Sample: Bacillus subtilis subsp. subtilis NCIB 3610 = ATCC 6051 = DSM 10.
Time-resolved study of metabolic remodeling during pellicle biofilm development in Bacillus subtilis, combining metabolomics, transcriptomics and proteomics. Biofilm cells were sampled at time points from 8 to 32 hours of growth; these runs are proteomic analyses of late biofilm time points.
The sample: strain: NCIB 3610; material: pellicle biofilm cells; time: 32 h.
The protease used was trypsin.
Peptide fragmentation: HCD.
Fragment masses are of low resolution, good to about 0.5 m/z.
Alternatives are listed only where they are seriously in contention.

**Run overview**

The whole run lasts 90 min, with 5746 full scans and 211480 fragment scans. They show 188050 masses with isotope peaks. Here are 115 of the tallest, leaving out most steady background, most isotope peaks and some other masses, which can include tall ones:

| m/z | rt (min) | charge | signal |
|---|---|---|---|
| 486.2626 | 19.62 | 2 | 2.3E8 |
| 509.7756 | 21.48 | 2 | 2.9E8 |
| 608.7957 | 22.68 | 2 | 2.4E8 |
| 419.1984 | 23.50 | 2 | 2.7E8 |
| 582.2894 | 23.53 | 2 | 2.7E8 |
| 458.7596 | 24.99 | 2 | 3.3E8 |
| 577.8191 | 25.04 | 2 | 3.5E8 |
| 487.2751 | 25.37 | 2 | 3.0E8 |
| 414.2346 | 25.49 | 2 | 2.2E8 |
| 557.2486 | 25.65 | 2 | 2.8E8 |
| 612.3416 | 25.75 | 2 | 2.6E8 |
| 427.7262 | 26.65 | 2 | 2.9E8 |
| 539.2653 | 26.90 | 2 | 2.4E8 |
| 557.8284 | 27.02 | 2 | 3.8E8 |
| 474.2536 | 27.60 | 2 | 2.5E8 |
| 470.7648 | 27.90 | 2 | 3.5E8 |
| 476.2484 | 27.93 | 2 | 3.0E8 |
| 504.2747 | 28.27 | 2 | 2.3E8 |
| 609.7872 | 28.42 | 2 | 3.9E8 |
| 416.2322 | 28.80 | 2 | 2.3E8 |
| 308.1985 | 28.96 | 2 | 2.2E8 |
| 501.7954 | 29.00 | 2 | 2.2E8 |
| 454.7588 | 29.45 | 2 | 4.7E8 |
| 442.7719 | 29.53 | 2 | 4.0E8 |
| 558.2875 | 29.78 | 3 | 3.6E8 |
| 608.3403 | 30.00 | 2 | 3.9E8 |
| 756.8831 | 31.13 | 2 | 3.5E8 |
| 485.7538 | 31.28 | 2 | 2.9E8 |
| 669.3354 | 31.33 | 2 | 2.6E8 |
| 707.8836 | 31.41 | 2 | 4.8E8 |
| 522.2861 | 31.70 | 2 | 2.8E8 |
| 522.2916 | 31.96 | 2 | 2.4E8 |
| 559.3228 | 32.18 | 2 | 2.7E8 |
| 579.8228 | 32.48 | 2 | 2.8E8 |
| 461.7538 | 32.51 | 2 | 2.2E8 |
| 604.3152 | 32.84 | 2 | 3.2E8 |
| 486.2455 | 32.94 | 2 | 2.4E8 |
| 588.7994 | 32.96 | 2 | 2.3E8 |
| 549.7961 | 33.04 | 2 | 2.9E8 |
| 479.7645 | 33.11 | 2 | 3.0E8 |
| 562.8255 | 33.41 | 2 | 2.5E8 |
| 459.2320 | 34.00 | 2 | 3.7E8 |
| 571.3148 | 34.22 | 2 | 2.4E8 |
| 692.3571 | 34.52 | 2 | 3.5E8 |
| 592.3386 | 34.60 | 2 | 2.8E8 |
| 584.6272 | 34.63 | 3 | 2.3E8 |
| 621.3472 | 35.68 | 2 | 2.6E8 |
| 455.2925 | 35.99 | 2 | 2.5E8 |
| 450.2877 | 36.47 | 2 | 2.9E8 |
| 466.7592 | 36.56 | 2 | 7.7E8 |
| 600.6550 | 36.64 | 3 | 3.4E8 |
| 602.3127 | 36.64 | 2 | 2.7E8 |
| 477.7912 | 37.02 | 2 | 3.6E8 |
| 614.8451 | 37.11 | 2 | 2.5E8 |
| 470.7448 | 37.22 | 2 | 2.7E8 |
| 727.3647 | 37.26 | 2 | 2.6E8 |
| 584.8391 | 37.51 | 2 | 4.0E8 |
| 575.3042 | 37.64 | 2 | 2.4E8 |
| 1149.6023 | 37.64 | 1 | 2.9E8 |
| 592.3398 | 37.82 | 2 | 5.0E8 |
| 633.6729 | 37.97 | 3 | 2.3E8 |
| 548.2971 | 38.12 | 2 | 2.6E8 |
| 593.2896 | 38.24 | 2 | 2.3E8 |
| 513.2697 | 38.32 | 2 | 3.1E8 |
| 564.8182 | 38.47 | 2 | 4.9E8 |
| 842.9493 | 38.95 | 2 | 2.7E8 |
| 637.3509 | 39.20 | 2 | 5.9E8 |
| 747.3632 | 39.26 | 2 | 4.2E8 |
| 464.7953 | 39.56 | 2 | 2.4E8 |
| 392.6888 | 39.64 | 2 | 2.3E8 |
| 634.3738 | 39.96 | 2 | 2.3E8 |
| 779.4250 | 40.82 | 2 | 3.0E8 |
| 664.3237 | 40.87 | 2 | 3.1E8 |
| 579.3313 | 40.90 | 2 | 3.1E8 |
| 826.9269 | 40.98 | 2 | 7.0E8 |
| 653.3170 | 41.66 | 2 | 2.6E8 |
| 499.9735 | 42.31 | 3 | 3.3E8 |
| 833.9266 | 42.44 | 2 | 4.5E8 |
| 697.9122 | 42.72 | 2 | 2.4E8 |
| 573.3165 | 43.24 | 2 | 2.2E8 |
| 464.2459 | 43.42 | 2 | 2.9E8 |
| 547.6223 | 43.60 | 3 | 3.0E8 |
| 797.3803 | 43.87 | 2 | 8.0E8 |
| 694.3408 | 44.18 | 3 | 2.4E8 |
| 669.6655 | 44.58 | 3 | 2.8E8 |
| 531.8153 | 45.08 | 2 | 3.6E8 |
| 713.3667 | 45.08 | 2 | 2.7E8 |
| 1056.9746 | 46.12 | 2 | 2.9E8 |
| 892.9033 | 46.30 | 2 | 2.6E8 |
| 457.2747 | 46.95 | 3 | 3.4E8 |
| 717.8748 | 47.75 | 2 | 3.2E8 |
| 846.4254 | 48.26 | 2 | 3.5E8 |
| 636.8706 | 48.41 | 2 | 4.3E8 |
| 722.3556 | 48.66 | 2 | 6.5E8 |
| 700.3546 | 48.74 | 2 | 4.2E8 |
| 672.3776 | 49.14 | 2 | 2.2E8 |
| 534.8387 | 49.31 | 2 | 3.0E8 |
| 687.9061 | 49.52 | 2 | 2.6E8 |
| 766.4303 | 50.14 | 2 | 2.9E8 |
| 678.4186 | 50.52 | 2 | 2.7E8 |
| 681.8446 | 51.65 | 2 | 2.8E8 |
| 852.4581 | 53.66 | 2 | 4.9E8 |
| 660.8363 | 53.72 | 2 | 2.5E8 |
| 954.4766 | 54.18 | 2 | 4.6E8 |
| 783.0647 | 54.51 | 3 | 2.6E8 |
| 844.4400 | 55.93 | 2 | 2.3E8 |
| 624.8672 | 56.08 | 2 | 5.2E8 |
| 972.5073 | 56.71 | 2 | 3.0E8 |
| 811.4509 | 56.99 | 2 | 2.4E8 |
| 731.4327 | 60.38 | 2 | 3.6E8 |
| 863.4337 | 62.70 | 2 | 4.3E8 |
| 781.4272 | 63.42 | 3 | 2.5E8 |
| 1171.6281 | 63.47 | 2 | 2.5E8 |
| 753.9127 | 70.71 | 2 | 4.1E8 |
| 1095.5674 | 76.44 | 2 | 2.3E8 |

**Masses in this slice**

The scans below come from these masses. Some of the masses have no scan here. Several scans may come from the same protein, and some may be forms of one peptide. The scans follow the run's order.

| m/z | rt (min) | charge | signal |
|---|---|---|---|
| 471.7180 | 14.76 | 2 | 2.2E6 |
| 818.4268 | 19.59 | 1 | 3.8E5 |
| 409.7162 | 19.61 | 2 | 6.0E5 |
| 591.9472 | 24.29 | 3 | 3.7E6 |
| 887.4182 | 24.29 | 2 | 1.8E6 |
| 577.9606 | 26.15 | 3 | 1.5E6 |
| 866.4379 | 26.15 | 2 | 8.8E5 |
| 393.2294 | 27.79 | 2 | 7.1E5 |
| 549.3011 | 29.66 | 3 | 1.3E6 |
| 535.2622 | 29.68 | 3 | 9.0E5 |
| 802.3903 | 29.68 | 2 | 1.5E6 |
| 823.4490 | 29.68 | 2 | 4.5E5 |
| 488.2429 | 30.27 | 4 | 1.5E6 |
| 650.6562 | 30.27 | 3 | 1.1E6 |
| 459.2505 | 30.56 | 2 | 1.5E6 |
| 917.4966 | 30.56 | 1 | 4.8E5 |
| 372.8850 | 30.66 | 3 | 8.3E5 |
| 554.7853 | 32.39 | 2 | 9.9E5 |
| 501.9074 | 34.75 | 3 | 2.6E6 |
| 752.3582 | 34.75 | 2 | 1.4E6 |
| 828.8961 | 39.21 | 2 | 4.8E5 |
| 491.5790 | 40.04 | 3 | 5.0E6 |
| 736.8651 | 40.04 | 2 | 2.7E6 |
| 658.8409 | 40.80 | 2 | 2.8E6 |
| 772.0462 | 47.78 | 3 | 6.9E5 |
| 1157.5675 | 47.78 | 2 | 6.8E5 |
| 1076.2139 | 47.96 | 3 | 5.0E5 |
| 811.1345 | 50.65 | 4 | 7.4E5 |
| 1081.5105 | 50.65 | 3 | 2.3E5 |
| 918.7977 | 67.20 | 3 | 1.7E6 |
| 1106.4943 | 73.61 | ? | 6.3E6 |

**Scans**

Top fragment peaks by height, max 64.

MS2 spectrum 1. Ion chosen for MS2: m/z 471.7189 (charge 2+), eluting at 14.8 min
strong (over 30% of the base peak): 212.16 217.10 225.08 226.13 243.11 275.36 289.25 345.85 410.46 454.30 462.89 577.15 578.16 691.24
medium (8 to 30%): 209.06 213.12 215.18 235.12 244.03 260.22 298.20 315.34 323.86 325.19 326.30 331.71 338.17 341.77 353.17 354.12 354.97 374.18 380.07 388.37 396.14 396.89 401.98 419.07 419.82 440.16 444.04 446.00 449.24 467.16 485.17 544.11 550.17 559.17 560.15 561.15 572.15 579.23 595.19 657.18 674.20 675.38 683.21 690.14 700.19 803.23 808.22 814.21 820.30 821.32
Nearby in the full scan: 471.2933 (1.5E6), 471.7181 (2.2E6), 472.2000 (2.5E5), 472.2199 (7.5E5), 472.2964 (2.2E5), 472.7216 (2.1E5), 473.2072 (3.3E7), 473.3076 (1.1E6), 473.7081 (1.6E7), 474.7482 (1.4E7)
Ions assigned:
235.12	y2+
485.17	y4+
572.15	y5+
700.19	y6+
814.21	y7+
243.11	b2+
595.19	b5+
225.08	b2-H2O+
226.13	b2-NH3+
353.17	b3-H2O+
354.12	b3-NH3+
440.16	b4-H2O+
577.15	b5-H2O+
820.30	b7-NH3+
215.18	a2+
462.89	parent-H2O++
821.32	b7-NH3+ iso1
Putative peptide: QNQSHIES (99%)

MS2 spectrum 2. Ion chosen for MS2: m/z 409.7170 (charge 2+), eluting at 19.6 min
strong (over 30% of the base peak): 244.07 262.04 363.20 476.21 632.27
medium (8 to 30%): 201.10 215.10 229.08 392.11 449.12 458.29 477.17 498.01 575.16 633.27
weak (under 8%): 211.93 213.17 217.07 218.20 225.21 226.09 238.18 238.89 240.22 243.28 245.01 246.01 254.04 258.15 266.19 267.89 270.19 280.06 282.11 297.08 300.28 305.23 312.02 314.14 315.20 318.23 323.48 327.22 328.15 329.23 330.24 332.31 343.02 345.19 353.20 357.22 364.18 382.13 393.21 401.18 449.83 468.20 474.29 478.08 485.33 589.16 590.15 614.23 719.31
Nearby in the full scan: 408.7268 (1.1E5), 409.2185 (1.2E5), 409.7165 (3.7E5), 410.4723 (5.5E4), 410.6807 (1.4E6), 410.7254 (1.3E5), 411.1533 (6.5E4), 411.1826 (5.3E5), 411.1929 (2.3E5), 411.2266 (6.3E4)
Ions assigned:
262.04	y2+
363.20	y3+
476.21	y4+
575.16	y5+
632.27	y6+
244.07	b3+
343.02	b4+
458.29	y4-H2O+
614.23	y6-H2O+
226.09	b3-H2O+
364.18	y3+ iso1
477.17	y4+ iso1
633.27	y6+ iso1
Putative peptide: DAGVITDK (99%)

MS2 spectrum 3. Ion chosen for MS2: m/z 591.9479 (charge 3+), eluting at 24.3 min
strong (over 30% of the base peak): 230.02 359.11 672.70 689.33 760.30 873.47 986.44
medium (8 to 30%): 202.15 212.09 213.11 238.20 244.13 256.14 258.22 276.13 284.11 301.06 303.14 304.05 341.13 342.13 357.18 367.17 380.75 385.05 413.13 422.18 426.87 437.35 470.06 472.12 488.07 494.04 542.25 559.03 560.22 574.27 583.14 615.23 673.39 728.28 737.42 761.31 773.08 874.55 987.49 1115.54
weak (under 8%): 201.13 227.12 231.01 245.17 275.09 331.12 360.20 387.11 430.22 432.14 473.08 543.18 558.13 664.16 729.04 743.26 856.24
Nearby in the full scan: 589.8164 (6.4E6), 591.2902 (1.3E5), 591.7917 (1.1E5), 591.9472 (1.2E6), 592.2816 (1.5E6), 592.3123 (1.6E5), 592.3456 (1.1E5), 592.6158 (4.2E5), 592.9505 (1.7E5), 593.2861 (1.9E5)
Ions assigned:
303.14	y2+
432.14	y3+
560.22	y4+
689.33	y5+
760.30	y6+
380.75	y6++
873.47	y7+
437.35	y7++
986.44	y8+
494.04	y8++
1115.54	y9+
558.13	y9++
615.23	y10++
672.70	y11++
737.42	y12++
773.08	y13++
230.02	b2+
301.06	b3+
430.22	b4+
542.25	y4-H2O+
743.26	y6-NH3+
212.09	b2-H2O+
284.11	b3-NH3+
413.13	b4-NH3+
761.31	y6+ iso1
874.55	y7+ iso1
987.49	y8+ iso1
Putative peptide: DNAEDNEIIAEQEKR (99%)

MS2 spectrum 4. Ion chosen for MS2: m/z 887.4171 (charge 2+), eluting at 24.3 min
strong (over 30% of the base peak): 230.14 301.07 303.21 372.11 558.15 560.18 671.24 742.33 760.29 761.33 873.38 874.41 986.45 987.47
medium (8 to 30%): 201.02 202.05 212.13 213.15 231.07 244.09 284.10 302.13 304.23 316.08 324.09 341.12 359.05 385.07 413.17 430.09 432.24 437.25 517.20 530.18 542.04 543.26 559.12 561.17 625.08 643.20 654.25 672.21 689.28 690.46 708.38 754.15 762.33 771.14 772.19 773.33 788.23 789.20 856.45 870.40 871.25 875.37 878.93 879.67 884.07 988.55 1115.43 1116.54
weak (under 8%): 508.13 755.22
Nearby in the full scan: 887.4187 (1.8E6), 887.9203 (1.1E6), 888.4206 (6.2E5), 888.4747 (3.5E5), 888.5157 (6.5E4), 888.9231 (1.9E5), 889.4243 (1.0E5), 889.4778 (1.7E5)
The same neutral mass as scan 3, at another charge and at about the same time. Shared peaks include that scan's y4+, y5+, y6+, y7+, y7++, y8+, y9+ and y9++.
Ions assigned:
303.21	y2+
432.24	y3+
560.18	y4+
689.28	y5+
760.29	y6+
873.38	y7+
437.25	y7++
986.45	y8+
1115.43	y9+
558.15	y9++
230.14	b2+
301.07	b3+
430.09	b4+
788.23	b7+
671.24	y5-H2O+
742.33	y6-H2O+
284.10	b3-NH3+
771.14	b7-NH3+
202.05	a2+
517.20	a5+
561.17	y4+ iso1
672.21	y5-H2O+ iso1
761.33	y6+ iso1
Putative peptide: DNAEDNEIIAEQEKR (99%)

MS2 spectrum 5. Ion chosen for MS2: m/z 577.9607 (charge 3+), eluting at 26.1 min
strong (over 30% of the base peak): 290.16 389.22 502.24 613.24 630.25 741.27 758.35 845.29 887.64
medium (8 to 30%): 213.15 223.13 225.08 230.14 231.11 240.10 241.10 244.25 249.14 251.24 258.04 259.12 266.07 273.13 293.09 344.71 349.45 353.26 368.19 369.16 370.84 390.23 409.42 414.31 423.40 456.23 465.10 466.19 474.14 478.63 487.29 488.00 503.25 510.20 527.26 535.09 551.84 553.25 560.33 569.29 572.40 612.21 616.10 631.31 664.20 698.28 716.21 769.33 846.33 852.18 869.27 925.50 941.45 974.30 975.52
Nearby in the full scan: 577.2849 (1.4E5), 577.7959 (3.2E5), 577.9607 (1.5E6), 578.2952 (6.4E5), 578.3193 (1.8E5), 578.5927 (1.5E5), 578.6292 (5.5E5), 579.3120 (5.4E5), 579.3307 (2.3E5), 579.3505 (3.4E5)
Ions assigned:
290.16	y2+
389.22	y3+
502.24	y4+
630.25	y5+
758.35	y6+
887.64	y7+
266.07	b2+
353.26	b3+
466.19	b4+
553.25	b5+
716.21	b6+
845.29	b7+
423.40	b7++
974.30	b8+
488.00	b8++
551.84	b9++
613.24	y5-NH3+
698.28	b6-H2O+
390.23	y3+ iso1
503.25	y4+ iso1
631.31	y5+ iso1
846.33	b7+ iso1
Putative peptide: KHSLSYEEQQLVDR (99%)

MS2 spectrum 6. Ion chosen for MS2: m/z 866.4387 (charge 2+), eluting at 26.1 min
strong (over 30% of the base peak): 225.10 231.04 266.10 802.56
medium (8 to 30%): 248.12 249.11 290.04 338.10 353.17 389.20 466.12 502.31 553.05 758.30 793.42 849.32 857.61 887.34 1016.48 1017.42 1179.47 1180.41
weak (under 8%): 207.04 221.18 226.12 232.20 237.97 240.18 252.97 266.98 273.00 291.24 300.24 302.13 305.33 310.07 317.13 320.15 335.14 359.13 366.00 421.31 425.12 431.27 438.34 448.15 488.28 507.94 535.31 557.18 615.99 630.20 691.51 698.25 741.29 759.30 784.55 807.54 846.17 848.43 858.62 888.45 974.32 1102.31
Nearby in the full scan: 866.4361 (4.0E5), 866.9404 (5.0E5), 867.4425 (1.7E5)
Same neutral mass as scan 5, at another charge and at about the same time. Recurring here: that scan's b5+, b8+, y2+, y3+, y4+, y5+, y6+ and y7+.
Ions assigned:
290.04	y2+
389.20	y3+
502.31	y4+
630.20	y5+
758.30	y6+
887.34	y7+
1016.48	y8+
1179.47	y9+
802.56	y13++
266.10	b2+
353.17	b3+
466.12	b4+
553.05	b5+
974.32	b8+
1102.31	b9+
273.00	y2-NH3+
741.29	y6-NH3+
793.42	y13-H2O++
248.12	b2-H2O+
249.11	b2-NH3+
335.14	b3-H2O+
448.15	b4-H2O+
535.31	b5-H2O+
698.25	b6-H2O+
237.97	a2+
857.61	parent-H2O++
759.30	y6+ iso1
888.45	y7+ iso1
1017.42	y8+ iso1
1180.41	y9+ iso1
Putative peptide: KHSLSYEEQQLVDR (99%)

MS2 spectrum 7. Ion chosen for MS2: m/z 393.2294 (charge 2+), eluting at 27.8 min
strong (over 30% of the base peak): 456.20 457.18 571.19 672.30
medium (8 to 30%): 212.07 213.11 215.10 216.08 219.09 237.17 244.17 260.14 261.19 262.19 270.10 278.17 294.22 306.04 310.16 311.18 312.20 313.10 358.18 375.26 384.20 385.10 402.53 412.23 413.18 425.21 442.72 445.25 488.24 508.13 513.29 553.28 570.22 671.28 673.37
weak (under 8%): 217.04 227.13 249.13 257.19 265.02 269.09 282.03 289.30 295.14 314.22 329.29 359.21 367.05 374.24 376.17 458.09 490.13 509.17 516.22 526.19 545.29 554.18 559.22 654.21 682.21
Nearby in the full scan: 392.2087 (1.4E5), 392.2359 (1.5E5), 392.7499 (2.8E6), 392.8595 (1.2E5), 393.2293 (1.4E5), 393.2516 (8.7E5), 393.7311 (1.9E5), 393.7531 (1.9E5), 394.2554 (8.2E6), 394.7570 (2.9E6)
Ions assigned: no assignments
Putative peptide: no peptide assigned

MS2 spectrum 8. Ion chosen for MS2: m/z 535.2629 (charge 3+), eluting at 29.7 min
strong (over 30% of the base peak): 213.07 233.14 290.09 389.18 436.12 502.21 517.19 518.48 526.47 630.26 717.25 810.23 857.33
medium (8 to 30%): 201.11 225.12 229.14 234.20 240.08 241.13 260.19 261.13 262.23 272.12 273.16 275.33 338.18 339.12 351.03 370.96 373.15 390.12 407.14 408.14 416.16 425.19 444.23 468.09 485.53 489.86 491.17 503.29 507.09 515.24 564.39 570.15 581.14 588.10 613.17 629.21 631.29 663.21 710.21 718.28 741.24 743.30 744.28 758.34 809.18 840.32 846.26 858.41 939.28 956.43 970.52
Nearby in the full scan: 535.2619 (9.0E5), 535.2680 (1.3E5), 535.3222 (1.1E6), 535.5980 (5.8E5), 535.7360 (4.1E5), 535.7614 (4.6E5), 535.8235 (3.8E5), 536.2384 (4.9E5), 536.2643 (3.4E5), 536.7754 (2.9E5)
Relative to scan 5, the neutral mass is about 128.09 Da lighter. Recurring here: scan 5's y2+, y3+, y4+, y5+ and y6+. Moved by the same mass: scan 5's b3+ to 225.12 (b2+ here), b4+ to 338.18 (b3+ here), b5+ to 425.19 (b4+ here), b7+ to 717.25 (b6+ here), b8+ to 846.26 (b7+ here).
Ions assigned:
290.09	y2+
389.18	y3+
502.21	y4+
630.26	y5+
758.34	y6+
444.23	y7++
225.12	b2+
338.18	b3+
425.19	b4+
213.07	b4++
717.25	b6+
846.26	b7+
272.12	y2-H2O+
407.14	b4-H2O+
390.12	y3+ iso1
503.29	y4+ iso1
631.29	y5+ iso1
718.28	b6+ iso1
Putative peptide: HSLSYEEQQLVDR (99%)

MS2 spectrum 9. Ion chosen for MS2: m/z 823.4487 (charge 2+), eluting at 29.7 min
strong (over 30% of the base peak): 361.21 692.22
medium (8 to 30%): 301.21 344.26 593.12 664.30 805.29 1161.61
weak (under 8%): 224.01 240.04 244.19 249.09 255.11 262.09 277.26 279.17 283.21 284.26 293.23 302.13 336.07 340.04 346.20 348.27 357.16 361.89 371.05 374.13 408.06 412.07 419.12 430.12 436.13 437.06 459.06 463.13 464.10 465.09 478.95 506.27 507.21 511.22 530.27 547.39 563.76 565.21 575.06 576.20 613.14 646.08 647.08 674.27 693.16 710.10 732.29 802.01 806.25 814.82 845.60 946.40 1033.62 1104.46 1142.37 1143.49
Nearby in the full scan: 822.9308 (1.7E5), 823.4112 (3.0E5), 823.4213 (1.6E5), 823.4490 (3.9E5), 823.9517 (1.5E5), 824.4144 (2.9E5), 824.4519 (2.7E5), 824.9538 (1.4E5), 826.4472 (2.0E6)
Ions assigned:
262.09	y2+
732.29	y6+
845.60	y7+
946.40	y8+
1033.62	y9+
1104.46	y10+
1161.61	y11+
244.19	y2-H2O+
340.04	b3-NH3+
Putative peptide: KIDQGASTITQQLSR (90%)

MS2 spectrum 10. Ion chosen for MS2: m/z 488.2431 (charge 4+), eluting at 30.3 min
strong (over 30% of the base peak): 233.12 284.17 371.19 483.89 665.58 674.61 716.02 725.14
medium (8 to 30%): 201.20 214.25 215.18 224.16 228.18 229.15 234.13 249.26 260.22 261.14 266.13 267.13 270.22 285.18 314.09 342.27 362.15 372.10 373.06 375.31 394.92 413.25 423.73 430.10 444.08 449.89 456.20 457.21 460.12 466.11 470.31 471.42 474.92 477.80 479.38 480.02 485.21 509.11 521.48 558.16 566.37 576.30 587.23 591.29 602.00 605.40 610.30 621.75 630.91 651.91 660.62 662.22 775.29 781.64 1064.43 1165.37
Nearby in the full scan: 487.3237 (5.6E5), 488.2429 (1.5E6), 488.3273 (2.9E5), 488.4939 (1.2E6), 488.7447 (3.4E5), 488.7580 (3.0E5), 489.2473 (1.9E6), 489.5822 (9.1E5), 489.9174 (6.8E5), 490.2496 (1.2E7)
Ions assigned:
284.17	y2+
413.25	y3+
576.30	y4+
509.11	y7++
566.37	y8++
630.91	y9++
674.61	y10++
725.14	y11++
781.64	y12++
521.48	y12+++
266.13	y2-H2O+
716.02	y11-H2O++
224.16	b2-H2O+
371.19	b3-H2O+
485.21	b4-NH3+
214.25	a2+
Putative peptide: QIFLTSEDRHFYEHK (99%)

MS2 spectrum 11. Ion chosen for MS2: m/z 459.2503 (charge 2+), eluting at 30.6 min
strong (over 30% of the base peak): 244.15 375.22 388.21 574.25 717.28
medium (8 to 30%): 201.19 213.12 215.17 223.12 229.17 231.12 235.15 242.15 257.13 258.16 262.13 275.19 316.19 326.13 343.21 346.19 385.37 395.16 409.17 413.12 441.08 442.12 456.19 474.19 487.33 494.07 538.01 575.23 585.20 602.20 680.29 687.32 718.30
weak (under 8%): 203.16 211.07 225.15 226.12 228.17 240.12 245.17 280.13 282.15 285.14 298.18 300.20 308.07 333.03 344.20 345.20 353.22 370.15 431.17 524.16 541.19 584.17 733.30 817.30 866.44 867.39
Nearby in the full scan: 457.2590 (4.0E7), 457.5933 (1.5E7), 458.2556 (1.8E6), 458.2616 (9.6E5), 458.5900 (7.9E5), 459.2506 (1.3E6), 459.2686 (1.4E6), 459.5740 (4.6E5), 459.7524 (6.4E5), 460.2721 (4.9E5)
Ions assigned:
262.13	y2+
375.22	y3+
474.19	y4+
602.20	y5+
717.28	y6+
201.19	b2+
316.19	b3+
244.15	y2-H2O+
456.19	y4-H2O+
584.17	y5-H2O+
298.18	b3-H2O+
718.30	y6+ iso1
Putative peptide: SLDQVLDK (99%)

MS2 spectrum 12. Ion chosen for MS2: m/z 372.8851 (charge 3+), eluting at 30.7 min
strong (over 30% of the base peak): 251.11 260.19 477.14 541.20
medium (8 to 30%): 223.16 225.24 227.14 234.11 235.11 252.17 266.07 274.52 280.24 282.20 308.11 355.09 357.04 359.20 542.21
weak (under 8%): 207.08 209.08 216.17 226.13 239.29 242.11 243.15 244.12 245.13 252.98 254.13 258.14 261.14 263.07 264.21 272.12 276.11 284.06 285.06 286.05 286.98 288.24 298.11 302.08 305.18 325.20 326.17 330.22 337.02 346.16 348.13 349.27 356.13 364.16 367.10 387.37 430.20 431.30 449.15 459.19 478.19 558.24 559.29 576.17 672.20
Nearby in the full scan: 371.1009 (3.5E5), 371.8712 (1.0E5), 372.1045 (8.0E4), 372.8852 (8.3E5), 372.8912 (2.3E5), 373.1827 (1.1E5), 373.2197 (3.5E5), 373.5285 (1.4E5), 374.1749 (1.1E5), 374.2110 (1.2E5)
Ions assigned: no assignments
Putative peptide: no reliable match

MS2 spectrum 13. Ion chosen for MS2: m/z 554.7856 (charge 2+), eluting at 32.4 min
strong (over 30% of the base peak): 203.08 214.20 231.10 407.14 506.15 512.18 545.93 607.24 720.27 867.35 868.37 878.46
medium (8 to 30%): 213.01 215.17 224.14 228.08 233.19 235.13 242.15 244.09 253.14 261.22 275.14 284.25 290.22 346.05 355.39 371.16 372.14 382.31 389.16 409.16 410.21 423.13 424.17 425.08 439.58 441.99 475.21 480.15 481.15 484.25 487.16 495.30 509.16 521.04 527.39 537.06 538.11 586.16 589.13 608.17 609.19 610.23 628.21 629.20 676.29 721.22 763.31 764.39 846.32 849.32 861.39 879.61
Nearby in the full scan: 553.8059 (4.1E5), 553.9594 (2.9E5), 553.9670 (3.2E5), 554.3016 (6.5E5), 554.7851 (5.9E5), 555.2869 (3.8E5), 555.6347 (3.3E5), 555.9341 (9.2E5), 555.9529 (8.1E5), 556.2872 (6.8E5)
Ions assigned:
290.22	y2+
506.15	y4+
607.24	y5+
720.27	y6+
867.35	y7+
242.15	b2+
389.16	b3+
224.14	b2-H2O+
371.16	b3-H2O+
372.14	b3-NH3+
484.25	b4-H2O+
214.20	a2+
545.93	parent-H2O++
608.17	y5+ iso1
721.22	y6+ iso1
868.37	y7+ iso1
Putative peptide: QIFLTSEDR (99%)

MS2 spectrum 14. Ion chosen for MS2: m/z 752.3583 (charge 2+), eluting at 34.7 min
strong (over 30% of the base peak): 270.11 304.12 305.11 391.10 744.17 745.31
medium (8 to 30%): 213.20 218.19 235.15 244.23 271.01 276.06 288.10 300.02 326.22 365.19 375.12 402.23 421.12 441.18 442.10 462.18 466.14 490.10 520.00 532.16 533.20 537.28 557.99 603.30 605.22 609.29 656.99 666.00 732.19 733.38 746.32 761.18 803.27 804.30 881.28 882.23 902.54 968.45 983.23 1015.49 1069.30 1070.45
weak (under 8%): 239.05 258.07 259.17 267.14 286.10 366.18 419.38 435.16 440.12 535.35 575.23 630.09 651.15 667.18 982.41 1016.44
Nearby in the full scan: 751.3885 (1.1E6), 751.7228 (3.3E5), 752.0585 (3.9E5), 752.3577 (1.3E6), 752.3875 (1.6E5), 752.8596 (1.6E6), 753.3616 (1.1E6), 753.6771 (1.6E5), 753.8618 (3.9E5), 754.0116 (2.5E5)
Ions assigned:
304.12	y2+
532.16	y4+
744.17	y6+
881.28	y7+
441.18	y7++
982.41	y8+
1069.30	y9+
535.35	y9++
288.10	b3+
435.16	b4+
286.10	y2-H2O+
630.09	y5-NH3+
270.11	b3-H2O+
605.22	b6-H2O+
Putative peptide: SSLFSTHPDLDER (99%)

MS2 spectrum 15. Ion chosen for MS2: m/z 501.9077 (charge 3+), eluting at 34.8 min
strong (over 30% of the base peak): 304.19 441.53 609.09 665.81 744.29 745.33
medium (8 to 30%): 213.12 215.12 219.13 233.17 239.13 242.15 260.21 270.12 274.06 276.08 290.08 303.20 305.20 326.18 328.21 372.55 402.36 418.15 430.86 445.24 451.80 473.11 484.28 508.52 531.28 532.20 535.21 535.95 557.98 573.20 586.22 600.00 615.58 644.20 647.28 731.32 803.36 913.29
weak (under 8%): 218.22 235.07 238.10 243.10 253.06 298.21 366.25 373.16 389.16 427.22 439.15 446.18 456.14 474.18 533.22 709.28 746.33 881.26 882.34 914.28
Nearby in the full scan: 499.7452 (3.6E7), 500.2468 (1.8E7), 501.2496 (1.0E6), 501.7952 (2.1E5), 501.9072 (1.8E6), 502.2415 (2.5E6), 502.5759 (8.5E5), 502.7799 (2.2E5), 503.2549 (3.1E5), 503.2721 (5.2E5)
Same neutral mass as scan 14, at another charge and at about the same time. Shared peaks include scan 14's y2+, y4+, y6+, y7+, y7++ and y9++.
Ions assigned:
304.19	y2+
532.20	y4+
647.28	y5+
744.29	y6+
372.55	y6++
881.26	y7+
441.53	y7++
535.21	y9++
609.09	y10++
473.11	y12+++
270.12	b3-H2O+
303.20	b6-H2O++
260.21	a3+
533.22	y4+ iso1
745.33	y6+ iso1
Putative peptide: SSLFSTHPDLDER (99%)

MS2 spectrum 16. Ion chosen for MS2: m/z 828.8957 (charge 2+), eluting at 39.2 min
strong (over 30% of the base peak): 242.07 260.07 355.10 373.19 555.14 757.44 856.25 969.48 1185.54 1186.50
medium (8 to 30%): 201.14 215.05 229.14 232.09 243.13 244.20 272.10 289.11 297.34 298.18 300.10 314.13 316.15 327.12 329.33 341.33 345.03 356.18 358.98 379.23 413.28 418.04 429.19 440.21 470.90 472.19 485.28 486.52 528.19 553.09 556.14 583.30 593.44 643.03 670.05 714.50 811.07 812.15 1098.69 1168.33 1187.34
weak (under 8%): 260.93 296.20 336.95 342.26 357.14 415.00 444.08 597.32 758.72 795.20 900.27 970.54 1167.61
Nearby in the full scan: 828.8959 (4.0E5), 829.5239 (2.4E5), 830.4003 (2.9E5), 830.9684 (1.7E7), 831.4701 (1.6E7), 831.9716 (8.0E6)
Ions assigned:
289.11	y2+
555.14	y4+
757.44	y6+
856.25	y7+
969.48	y8+
485.28	y8++
1185.54	y10+
593.44	y10++
643.03	y11++
260.07	b3+
373.19	b4+
472.19	b5+
272.10	y2-NH3+
1167.61	y10-H2O+
242.07	b3-H2O+
355.10	b4-H2O+
232.09	a3+
356.18	b4-H2O+ iso1
556.14	y4+ iso1
970.54	y8+ iso1
1186.50	y10+ iso1
Putative peptide: DGSLVSEIVSDHENR (99%)

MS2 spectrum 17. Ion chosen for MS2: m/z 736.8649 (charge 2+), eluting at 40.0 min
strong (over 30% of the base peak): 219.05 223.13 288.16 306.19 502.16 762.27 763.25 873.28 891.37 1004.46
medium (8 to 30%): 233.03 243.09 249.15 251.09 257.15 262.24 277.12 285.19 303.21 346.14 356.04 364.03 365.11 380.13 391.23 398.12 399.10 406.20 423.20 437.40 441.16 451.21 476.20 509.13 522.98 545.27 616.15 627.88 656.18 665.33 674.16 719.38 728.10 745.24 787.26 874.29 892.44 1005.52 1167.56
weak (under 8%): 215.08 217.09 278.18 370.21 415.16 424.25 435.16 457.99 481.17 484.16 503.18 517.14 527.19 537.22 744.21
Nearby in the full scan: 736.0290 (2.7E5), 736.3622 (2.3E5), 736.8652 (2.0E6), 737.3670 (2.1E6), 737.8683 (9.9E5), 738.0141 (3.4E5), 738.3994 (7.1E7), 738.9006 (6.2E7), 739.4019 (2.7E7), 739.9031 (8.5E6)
Ions assigned:
365.11	y3+
502.16	y4+
665.33	y5+
762.27	y6+
891.37	y7+
1004.46	y8+
1167.56	y9+
627.88	y10++
219.05	b2+
306.19	b3+
484.16	y4-H2O+
288.16	b3-H2O+
451.21	b4-H2O+
441.16	a4+
503.18	y4+ iso1
763.25	y6+ iso1
892.44	y7+ iso1
1005.52	y8+ iso1
Putative peptide: AFSYIEPYHFAK (99%)

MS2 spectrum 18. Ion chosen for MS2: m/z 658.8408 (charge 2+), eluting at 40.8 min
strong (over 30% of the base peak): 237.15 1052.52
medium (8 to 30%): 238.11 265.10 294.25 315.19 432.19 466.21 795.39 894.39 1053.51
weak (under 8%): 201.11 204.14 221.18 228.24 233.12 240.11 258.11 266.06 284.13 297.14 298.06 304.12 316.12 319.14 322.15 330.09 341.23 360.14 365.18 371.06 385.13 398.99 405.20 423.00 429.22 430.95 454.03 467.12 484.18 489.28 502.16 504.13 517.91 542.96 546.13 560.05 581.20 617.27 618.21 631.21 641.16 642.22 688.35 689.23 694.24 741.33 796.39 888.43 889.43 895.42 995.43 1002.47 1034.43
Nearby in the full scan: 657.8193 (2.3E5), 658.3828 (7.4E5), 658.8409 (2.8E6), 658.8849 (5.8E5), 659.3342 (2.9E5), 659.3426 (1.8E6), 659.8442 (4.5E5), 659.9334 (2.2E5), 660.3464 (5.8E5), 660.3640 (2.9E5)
Ions assigned:
365.18	y3+
466.21	y4+
581.20	y5+
795.39	y7+
894.39	y8+
1052.52	y10+
265.10	b2+
322.15	b3+
1034.43	y10-H2O+
304.12	b3-H2O+
405.20	b4-H2O+
504.13	b5-H2O+
237.15	a2+
294.25	y2+ or a3+
467.12	y4+ iso1
796.39	y7+ iso1
895.42	y8+ iso1
1053.51	y10+ iso1
Putative peptide: TYGTVTLDTAFK (99%)

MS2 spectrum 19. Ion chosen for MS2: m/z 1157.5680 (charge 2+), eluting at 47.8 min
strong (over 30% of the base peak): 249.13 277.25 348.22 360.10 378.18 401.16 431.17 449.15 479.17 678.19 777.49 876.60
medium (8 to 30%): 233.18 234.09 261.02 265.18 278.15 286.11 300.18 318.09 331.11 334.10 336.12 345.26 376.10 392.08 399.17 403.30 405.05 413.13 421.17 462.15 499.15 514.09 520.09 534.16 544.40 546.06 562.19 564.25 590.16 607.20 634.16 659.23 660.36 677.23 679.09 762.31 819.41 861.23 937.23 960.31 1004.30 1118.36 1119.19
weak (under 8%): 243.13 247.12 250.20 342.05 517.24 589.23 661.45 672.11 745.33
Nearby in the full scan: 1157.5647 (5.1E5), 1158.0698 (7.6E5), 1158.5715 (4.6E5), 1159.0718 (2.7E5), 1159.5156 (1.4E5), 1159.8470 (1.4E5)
Ions assigned:
234.09	y2+
348.22	y3+
479.17	y4+
607.20	y5+
678.19	y6+
777.49	y7+
876.60	y8+
1004.30	y9+
1118.36	y10+
819.41	y14++
277.25	b2+
378.18	b3+
449.15	b4+
562.19	b5+
677.23	b6+
937.23	b8+
331.11	y3-NH3+
462.15	y4-NH3+
589.23	y5-H2O+
590.16	y5-NH3+
360.10	b3-H2O+
431.17	b4-H2O+
544.40	b5-H2O+
659.23	b6-H2O+
249.13	a2+
421.17	a4+
534.16	a5+
660.36	b6-H2O+ iso1
679.09	y6+ iso1
1119.19	y10+ iso1
Putative peptide: IYTALDPYMQNQVVAQMNSK (99%)

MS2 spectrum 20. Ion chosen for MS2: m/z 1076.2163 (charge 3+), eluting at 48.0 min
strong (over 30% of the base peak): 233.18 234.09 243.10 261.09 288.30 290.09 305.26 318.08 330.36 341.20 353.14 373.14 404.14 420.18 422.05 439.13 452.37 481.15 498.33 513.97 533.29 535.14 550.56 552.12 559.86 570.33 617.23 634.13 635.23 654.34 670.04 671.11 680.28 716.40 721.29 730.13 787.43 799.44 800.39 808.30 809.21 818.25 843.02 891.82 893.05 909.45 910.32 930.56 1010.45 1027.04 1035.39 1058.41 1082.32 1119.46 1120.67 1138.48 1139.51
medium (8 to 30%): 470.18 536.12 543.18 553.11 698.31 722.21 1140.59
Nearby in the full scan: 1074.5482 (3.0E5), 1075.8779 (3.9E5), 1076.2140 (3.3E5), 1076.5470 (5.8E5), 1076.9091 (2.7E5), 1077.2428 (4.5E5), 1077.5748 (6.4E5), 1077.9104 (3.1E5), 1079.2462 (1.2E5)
Ions assigned:
234.09	y2+
305.26	y3+
420.18	y4+
533.29	y5+
721.29	y7+
808.30	y8+
909.45	y9+
1010.45	y10+
1138.48	y12+
570.33	b6+
698.31	b7+
809.21	b15++
722.21	y7+ iso1
1139.51	y12+ iso1
Putative peptide: QPGSSIKPLLDYGPYIEQTGATTSSTIDASK with an M+1 precursor (90%)

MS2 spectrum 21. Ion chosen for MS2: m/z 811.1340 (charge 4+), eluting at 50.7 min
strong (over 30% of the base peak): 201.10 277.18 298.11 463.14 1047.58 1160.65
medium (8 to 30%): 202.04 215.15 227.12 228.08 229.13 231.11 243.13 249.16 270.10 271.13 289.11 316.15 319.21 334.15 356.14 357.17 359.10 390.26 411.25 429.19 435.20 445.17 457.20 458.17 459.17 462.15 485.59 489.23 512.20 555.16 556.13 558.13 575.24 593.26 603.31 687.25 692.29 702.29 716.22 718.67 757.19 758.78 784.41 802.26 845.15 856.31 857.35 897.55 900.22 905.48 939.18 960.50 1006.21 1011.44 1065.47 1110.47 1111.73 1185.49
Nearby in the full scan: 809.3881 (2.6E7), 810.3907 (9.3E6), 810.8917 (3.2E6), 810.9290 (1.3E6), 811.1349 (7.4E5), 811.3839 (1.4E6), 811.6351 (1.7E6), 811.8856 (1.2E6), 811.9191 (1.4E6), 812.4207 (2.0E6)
Relative to scan 16, this peptide measures about 1584.73 Da heavier. Recurring here: scan 16's y2+, y4+, y6+, y7+, y10+ and y10++.
Ions assigned:
289.11	y2+
555.16	y4+
757.19	y6+
856.31	y7+
1185.49	y10+
593.26	y10++
1111.73	y19++
229.13	b2+
316.15	b3+
429.19	b4+
298.11	b3-H2O+
411.25	b4-H2O+
201.10	a2+
556.13	y4+ iso1
Putative peptide: DISLVQNSYMYDRDGSLVSEIVSDHENR (90%)

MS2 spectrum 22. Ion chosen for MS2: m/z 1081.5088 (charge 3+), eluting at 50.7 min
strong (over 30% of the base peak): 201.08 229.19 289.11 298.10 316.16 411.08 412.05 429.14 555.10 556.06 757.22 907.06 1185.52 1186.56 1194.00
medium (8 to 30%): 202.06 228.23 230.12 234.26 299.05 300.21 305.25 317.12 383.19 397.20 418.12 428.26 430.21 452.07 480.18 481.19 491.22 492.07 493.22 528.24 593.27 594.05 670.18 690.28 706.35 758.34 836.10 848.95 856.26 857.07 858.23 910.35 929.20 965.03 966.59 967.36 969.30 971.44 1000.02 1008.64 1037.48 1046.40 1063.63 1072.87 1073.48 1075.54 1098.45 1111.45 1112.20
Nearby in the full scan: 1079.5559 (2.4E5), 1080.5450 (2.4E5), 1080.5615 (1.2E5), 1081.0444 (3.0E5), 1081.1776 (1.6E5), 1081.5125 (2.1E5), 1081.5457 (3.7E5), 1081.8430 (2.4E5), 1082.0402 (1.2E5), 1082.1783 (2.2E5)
Ions assigned:
289.11	y2+
418.12	y3+
555.10	y4+
670.18	y5+
757.22	y6+
856.26	y7+
969.30	y8+
1098.45	y9+
1185.52	y10+
593.27	y10++
907.06	y16++
1046.40	y18++
1111.45	y19++
229.19	b2+
316.16	b3+
429.14	b4+
528.24	b5+
1194.00	b21++
298.10	b3-H2O+
411.08	b4-H2O+
1063.63	b19-H2O++
201.08	a2+
412.05	b4-H2O+ iso1
430.21	b4+ iso1
758.34	y6+ iso1
Putative peptide: DISLVQNSYMYDRDGSLVSEIVSDHENR with an M+1 precursor (85%) / DISLVQN[Deamidated]SYMYDRDGSLVSEIVSDHENR (10%)
Either deamidation, or the instrument picked a heavier isotope.

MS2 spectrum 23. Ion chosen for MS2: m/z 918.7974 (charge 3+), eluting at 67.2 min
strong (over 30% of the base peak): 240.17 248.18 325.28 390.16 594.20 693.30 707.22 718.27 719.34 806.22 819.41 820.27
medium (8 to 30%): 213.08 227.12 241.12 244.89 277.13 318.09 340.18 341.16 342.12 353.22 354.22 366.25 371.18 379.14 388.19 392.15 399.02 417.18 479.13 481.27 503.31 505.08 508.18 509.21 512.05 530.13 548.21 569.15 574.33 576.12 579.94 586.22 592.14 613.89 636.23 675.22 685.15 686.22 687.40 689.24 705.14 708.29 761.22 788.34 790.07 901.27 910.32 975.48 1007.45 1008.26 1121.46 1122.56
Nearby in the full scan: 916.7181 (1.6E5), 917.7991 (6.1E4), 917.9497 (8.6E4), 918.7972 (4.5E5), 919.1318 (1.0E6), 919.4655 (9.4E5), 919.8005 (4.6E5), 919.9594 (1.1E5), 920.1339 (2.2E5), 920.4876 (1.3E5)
Ions assigned:
248.18	y2+
379.14	y3+
508.18	y4+
718.27	y6+
819.41	y7+
1007.45	y9+
1121.46	y10+
975.48	y19++
213.08	b2+
530.13	b5+
806.22	b7+
675.22	b6-H2O+
788.34	b7-H2O+
693.30	b6+ or b14++
719.34	y6+ iso1
1008.26	y9+ iso1
1122.56	y10+ iso1
Putative peptide: LVDSDYLLPAALGGFTNGMTPLEMTK (90%)

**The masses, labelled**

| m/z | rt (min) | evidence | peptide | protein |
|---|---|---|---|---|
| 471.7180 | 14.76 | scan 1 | QNQSHIES | yubF |
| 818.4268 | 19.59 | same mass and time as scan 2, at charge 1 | DAGVITDK | pbpD |
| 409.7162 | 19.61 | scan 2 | DAGVITDK | pbpD |
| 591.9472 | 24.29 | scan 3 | DNAEDNEIIAEQEKR | yubF |
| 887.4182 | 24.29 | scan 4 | DNAEDNEIIAEQEKR | yubF |
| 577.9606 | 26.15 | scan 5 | KHSLSYEEQQLVDR | htpX |
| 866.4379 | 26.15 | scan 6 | KHSLSYEEQQLVDR | htpX |
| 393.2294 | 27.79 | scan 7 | unknown | - |
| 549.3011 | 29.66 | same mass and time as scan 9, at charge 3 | KIDQGASTITQQLSR | pbpD |
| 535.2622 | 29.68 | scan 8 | HSLSYEEQQLVDR | htpX |
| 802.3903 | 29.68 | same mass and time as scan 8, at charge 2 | HSLSYEEQQLVDR | htpX |
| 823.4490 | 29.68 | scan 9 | KIDQGASTITQQLSR | pbpD |
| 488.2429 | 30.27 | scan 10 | QIFLTSEDRHFYEHK | pbpD |
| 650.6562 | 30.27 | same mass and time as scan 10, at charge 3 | QIFLTSEDRHFYEHK | pbpD |
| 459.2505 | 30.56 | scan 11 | SLDQVLDK | pbpD |
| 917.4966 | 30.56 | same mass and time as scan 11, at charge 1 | SLDQVLDK | pbpD |
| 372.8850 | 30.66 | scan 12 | unknown | - |
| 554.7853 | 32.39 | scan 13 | QIFLTSEDR | pbpD |
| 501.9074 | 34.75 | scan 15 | SSLFSTHPDLDER | htpX |
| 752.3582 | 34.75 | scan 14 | SSLFSTHPDLDER | htpX |
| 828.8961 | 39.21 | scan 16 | DGSLVSEIVSDHENR | pbpD |
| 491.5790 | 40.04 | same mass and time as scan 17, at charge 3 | AFSYIEPYHFAK | pbpD |
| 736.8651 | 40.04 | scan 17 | AFSYIEPYHFAK | pbpD |
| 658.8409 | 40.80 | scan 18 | TYGTVTLDTAFK | pbpD |
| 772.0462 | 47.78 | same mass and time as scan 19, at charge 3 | IYTALDPYMQNQVVAQMNSK | pbpD |
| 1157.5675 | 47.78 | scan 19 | IYTALDPYMQNQVVAQMNSK | pbpD |
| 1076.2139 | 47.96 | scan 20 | QPGSSIKPLLDYGPYIEQTGATTSSTIDASK with an M+1 precursor | pbpD |
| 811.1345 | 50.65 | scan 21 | DISLVQNSYMYDRDGSLVSEIVSDHENR | pbpD |
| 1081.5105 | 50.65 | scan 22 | DISLVQNSYMYDRDGSLVSEIVSDHENR with an M+1 precursor | pbpD |
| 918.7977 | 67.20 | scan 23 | LVDSDYLLPAALGGFTNGMTPLEMTK | pbpD |
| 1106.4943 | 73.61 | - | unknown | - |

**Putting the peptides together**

- Scans 1, 3 and 4: 2 peptides of Uncharacterized membrane protein YubF (yubF, O32082). These scans cover residues 65-87 of its 87 residues.
- Scans 2, 9, 10, 11, 13, 16, 17, 18, 19, 20, 21, 22 and 23: 12 peptides of Penicillin-binding protein 4 (pbpD, P40750). These scans cover residues 36-43, 49-76, 90-104, 123-137, 241-248, 323-342, 385-415, 430-441 and 460-497 of its 624 residues.
- Scans 5, 6, 8, 14 and 15: 3 peptides of Protease HtpX homolog (htpX, O31657). These scans cover residues 83-96 and 279-291 of its 298 residues.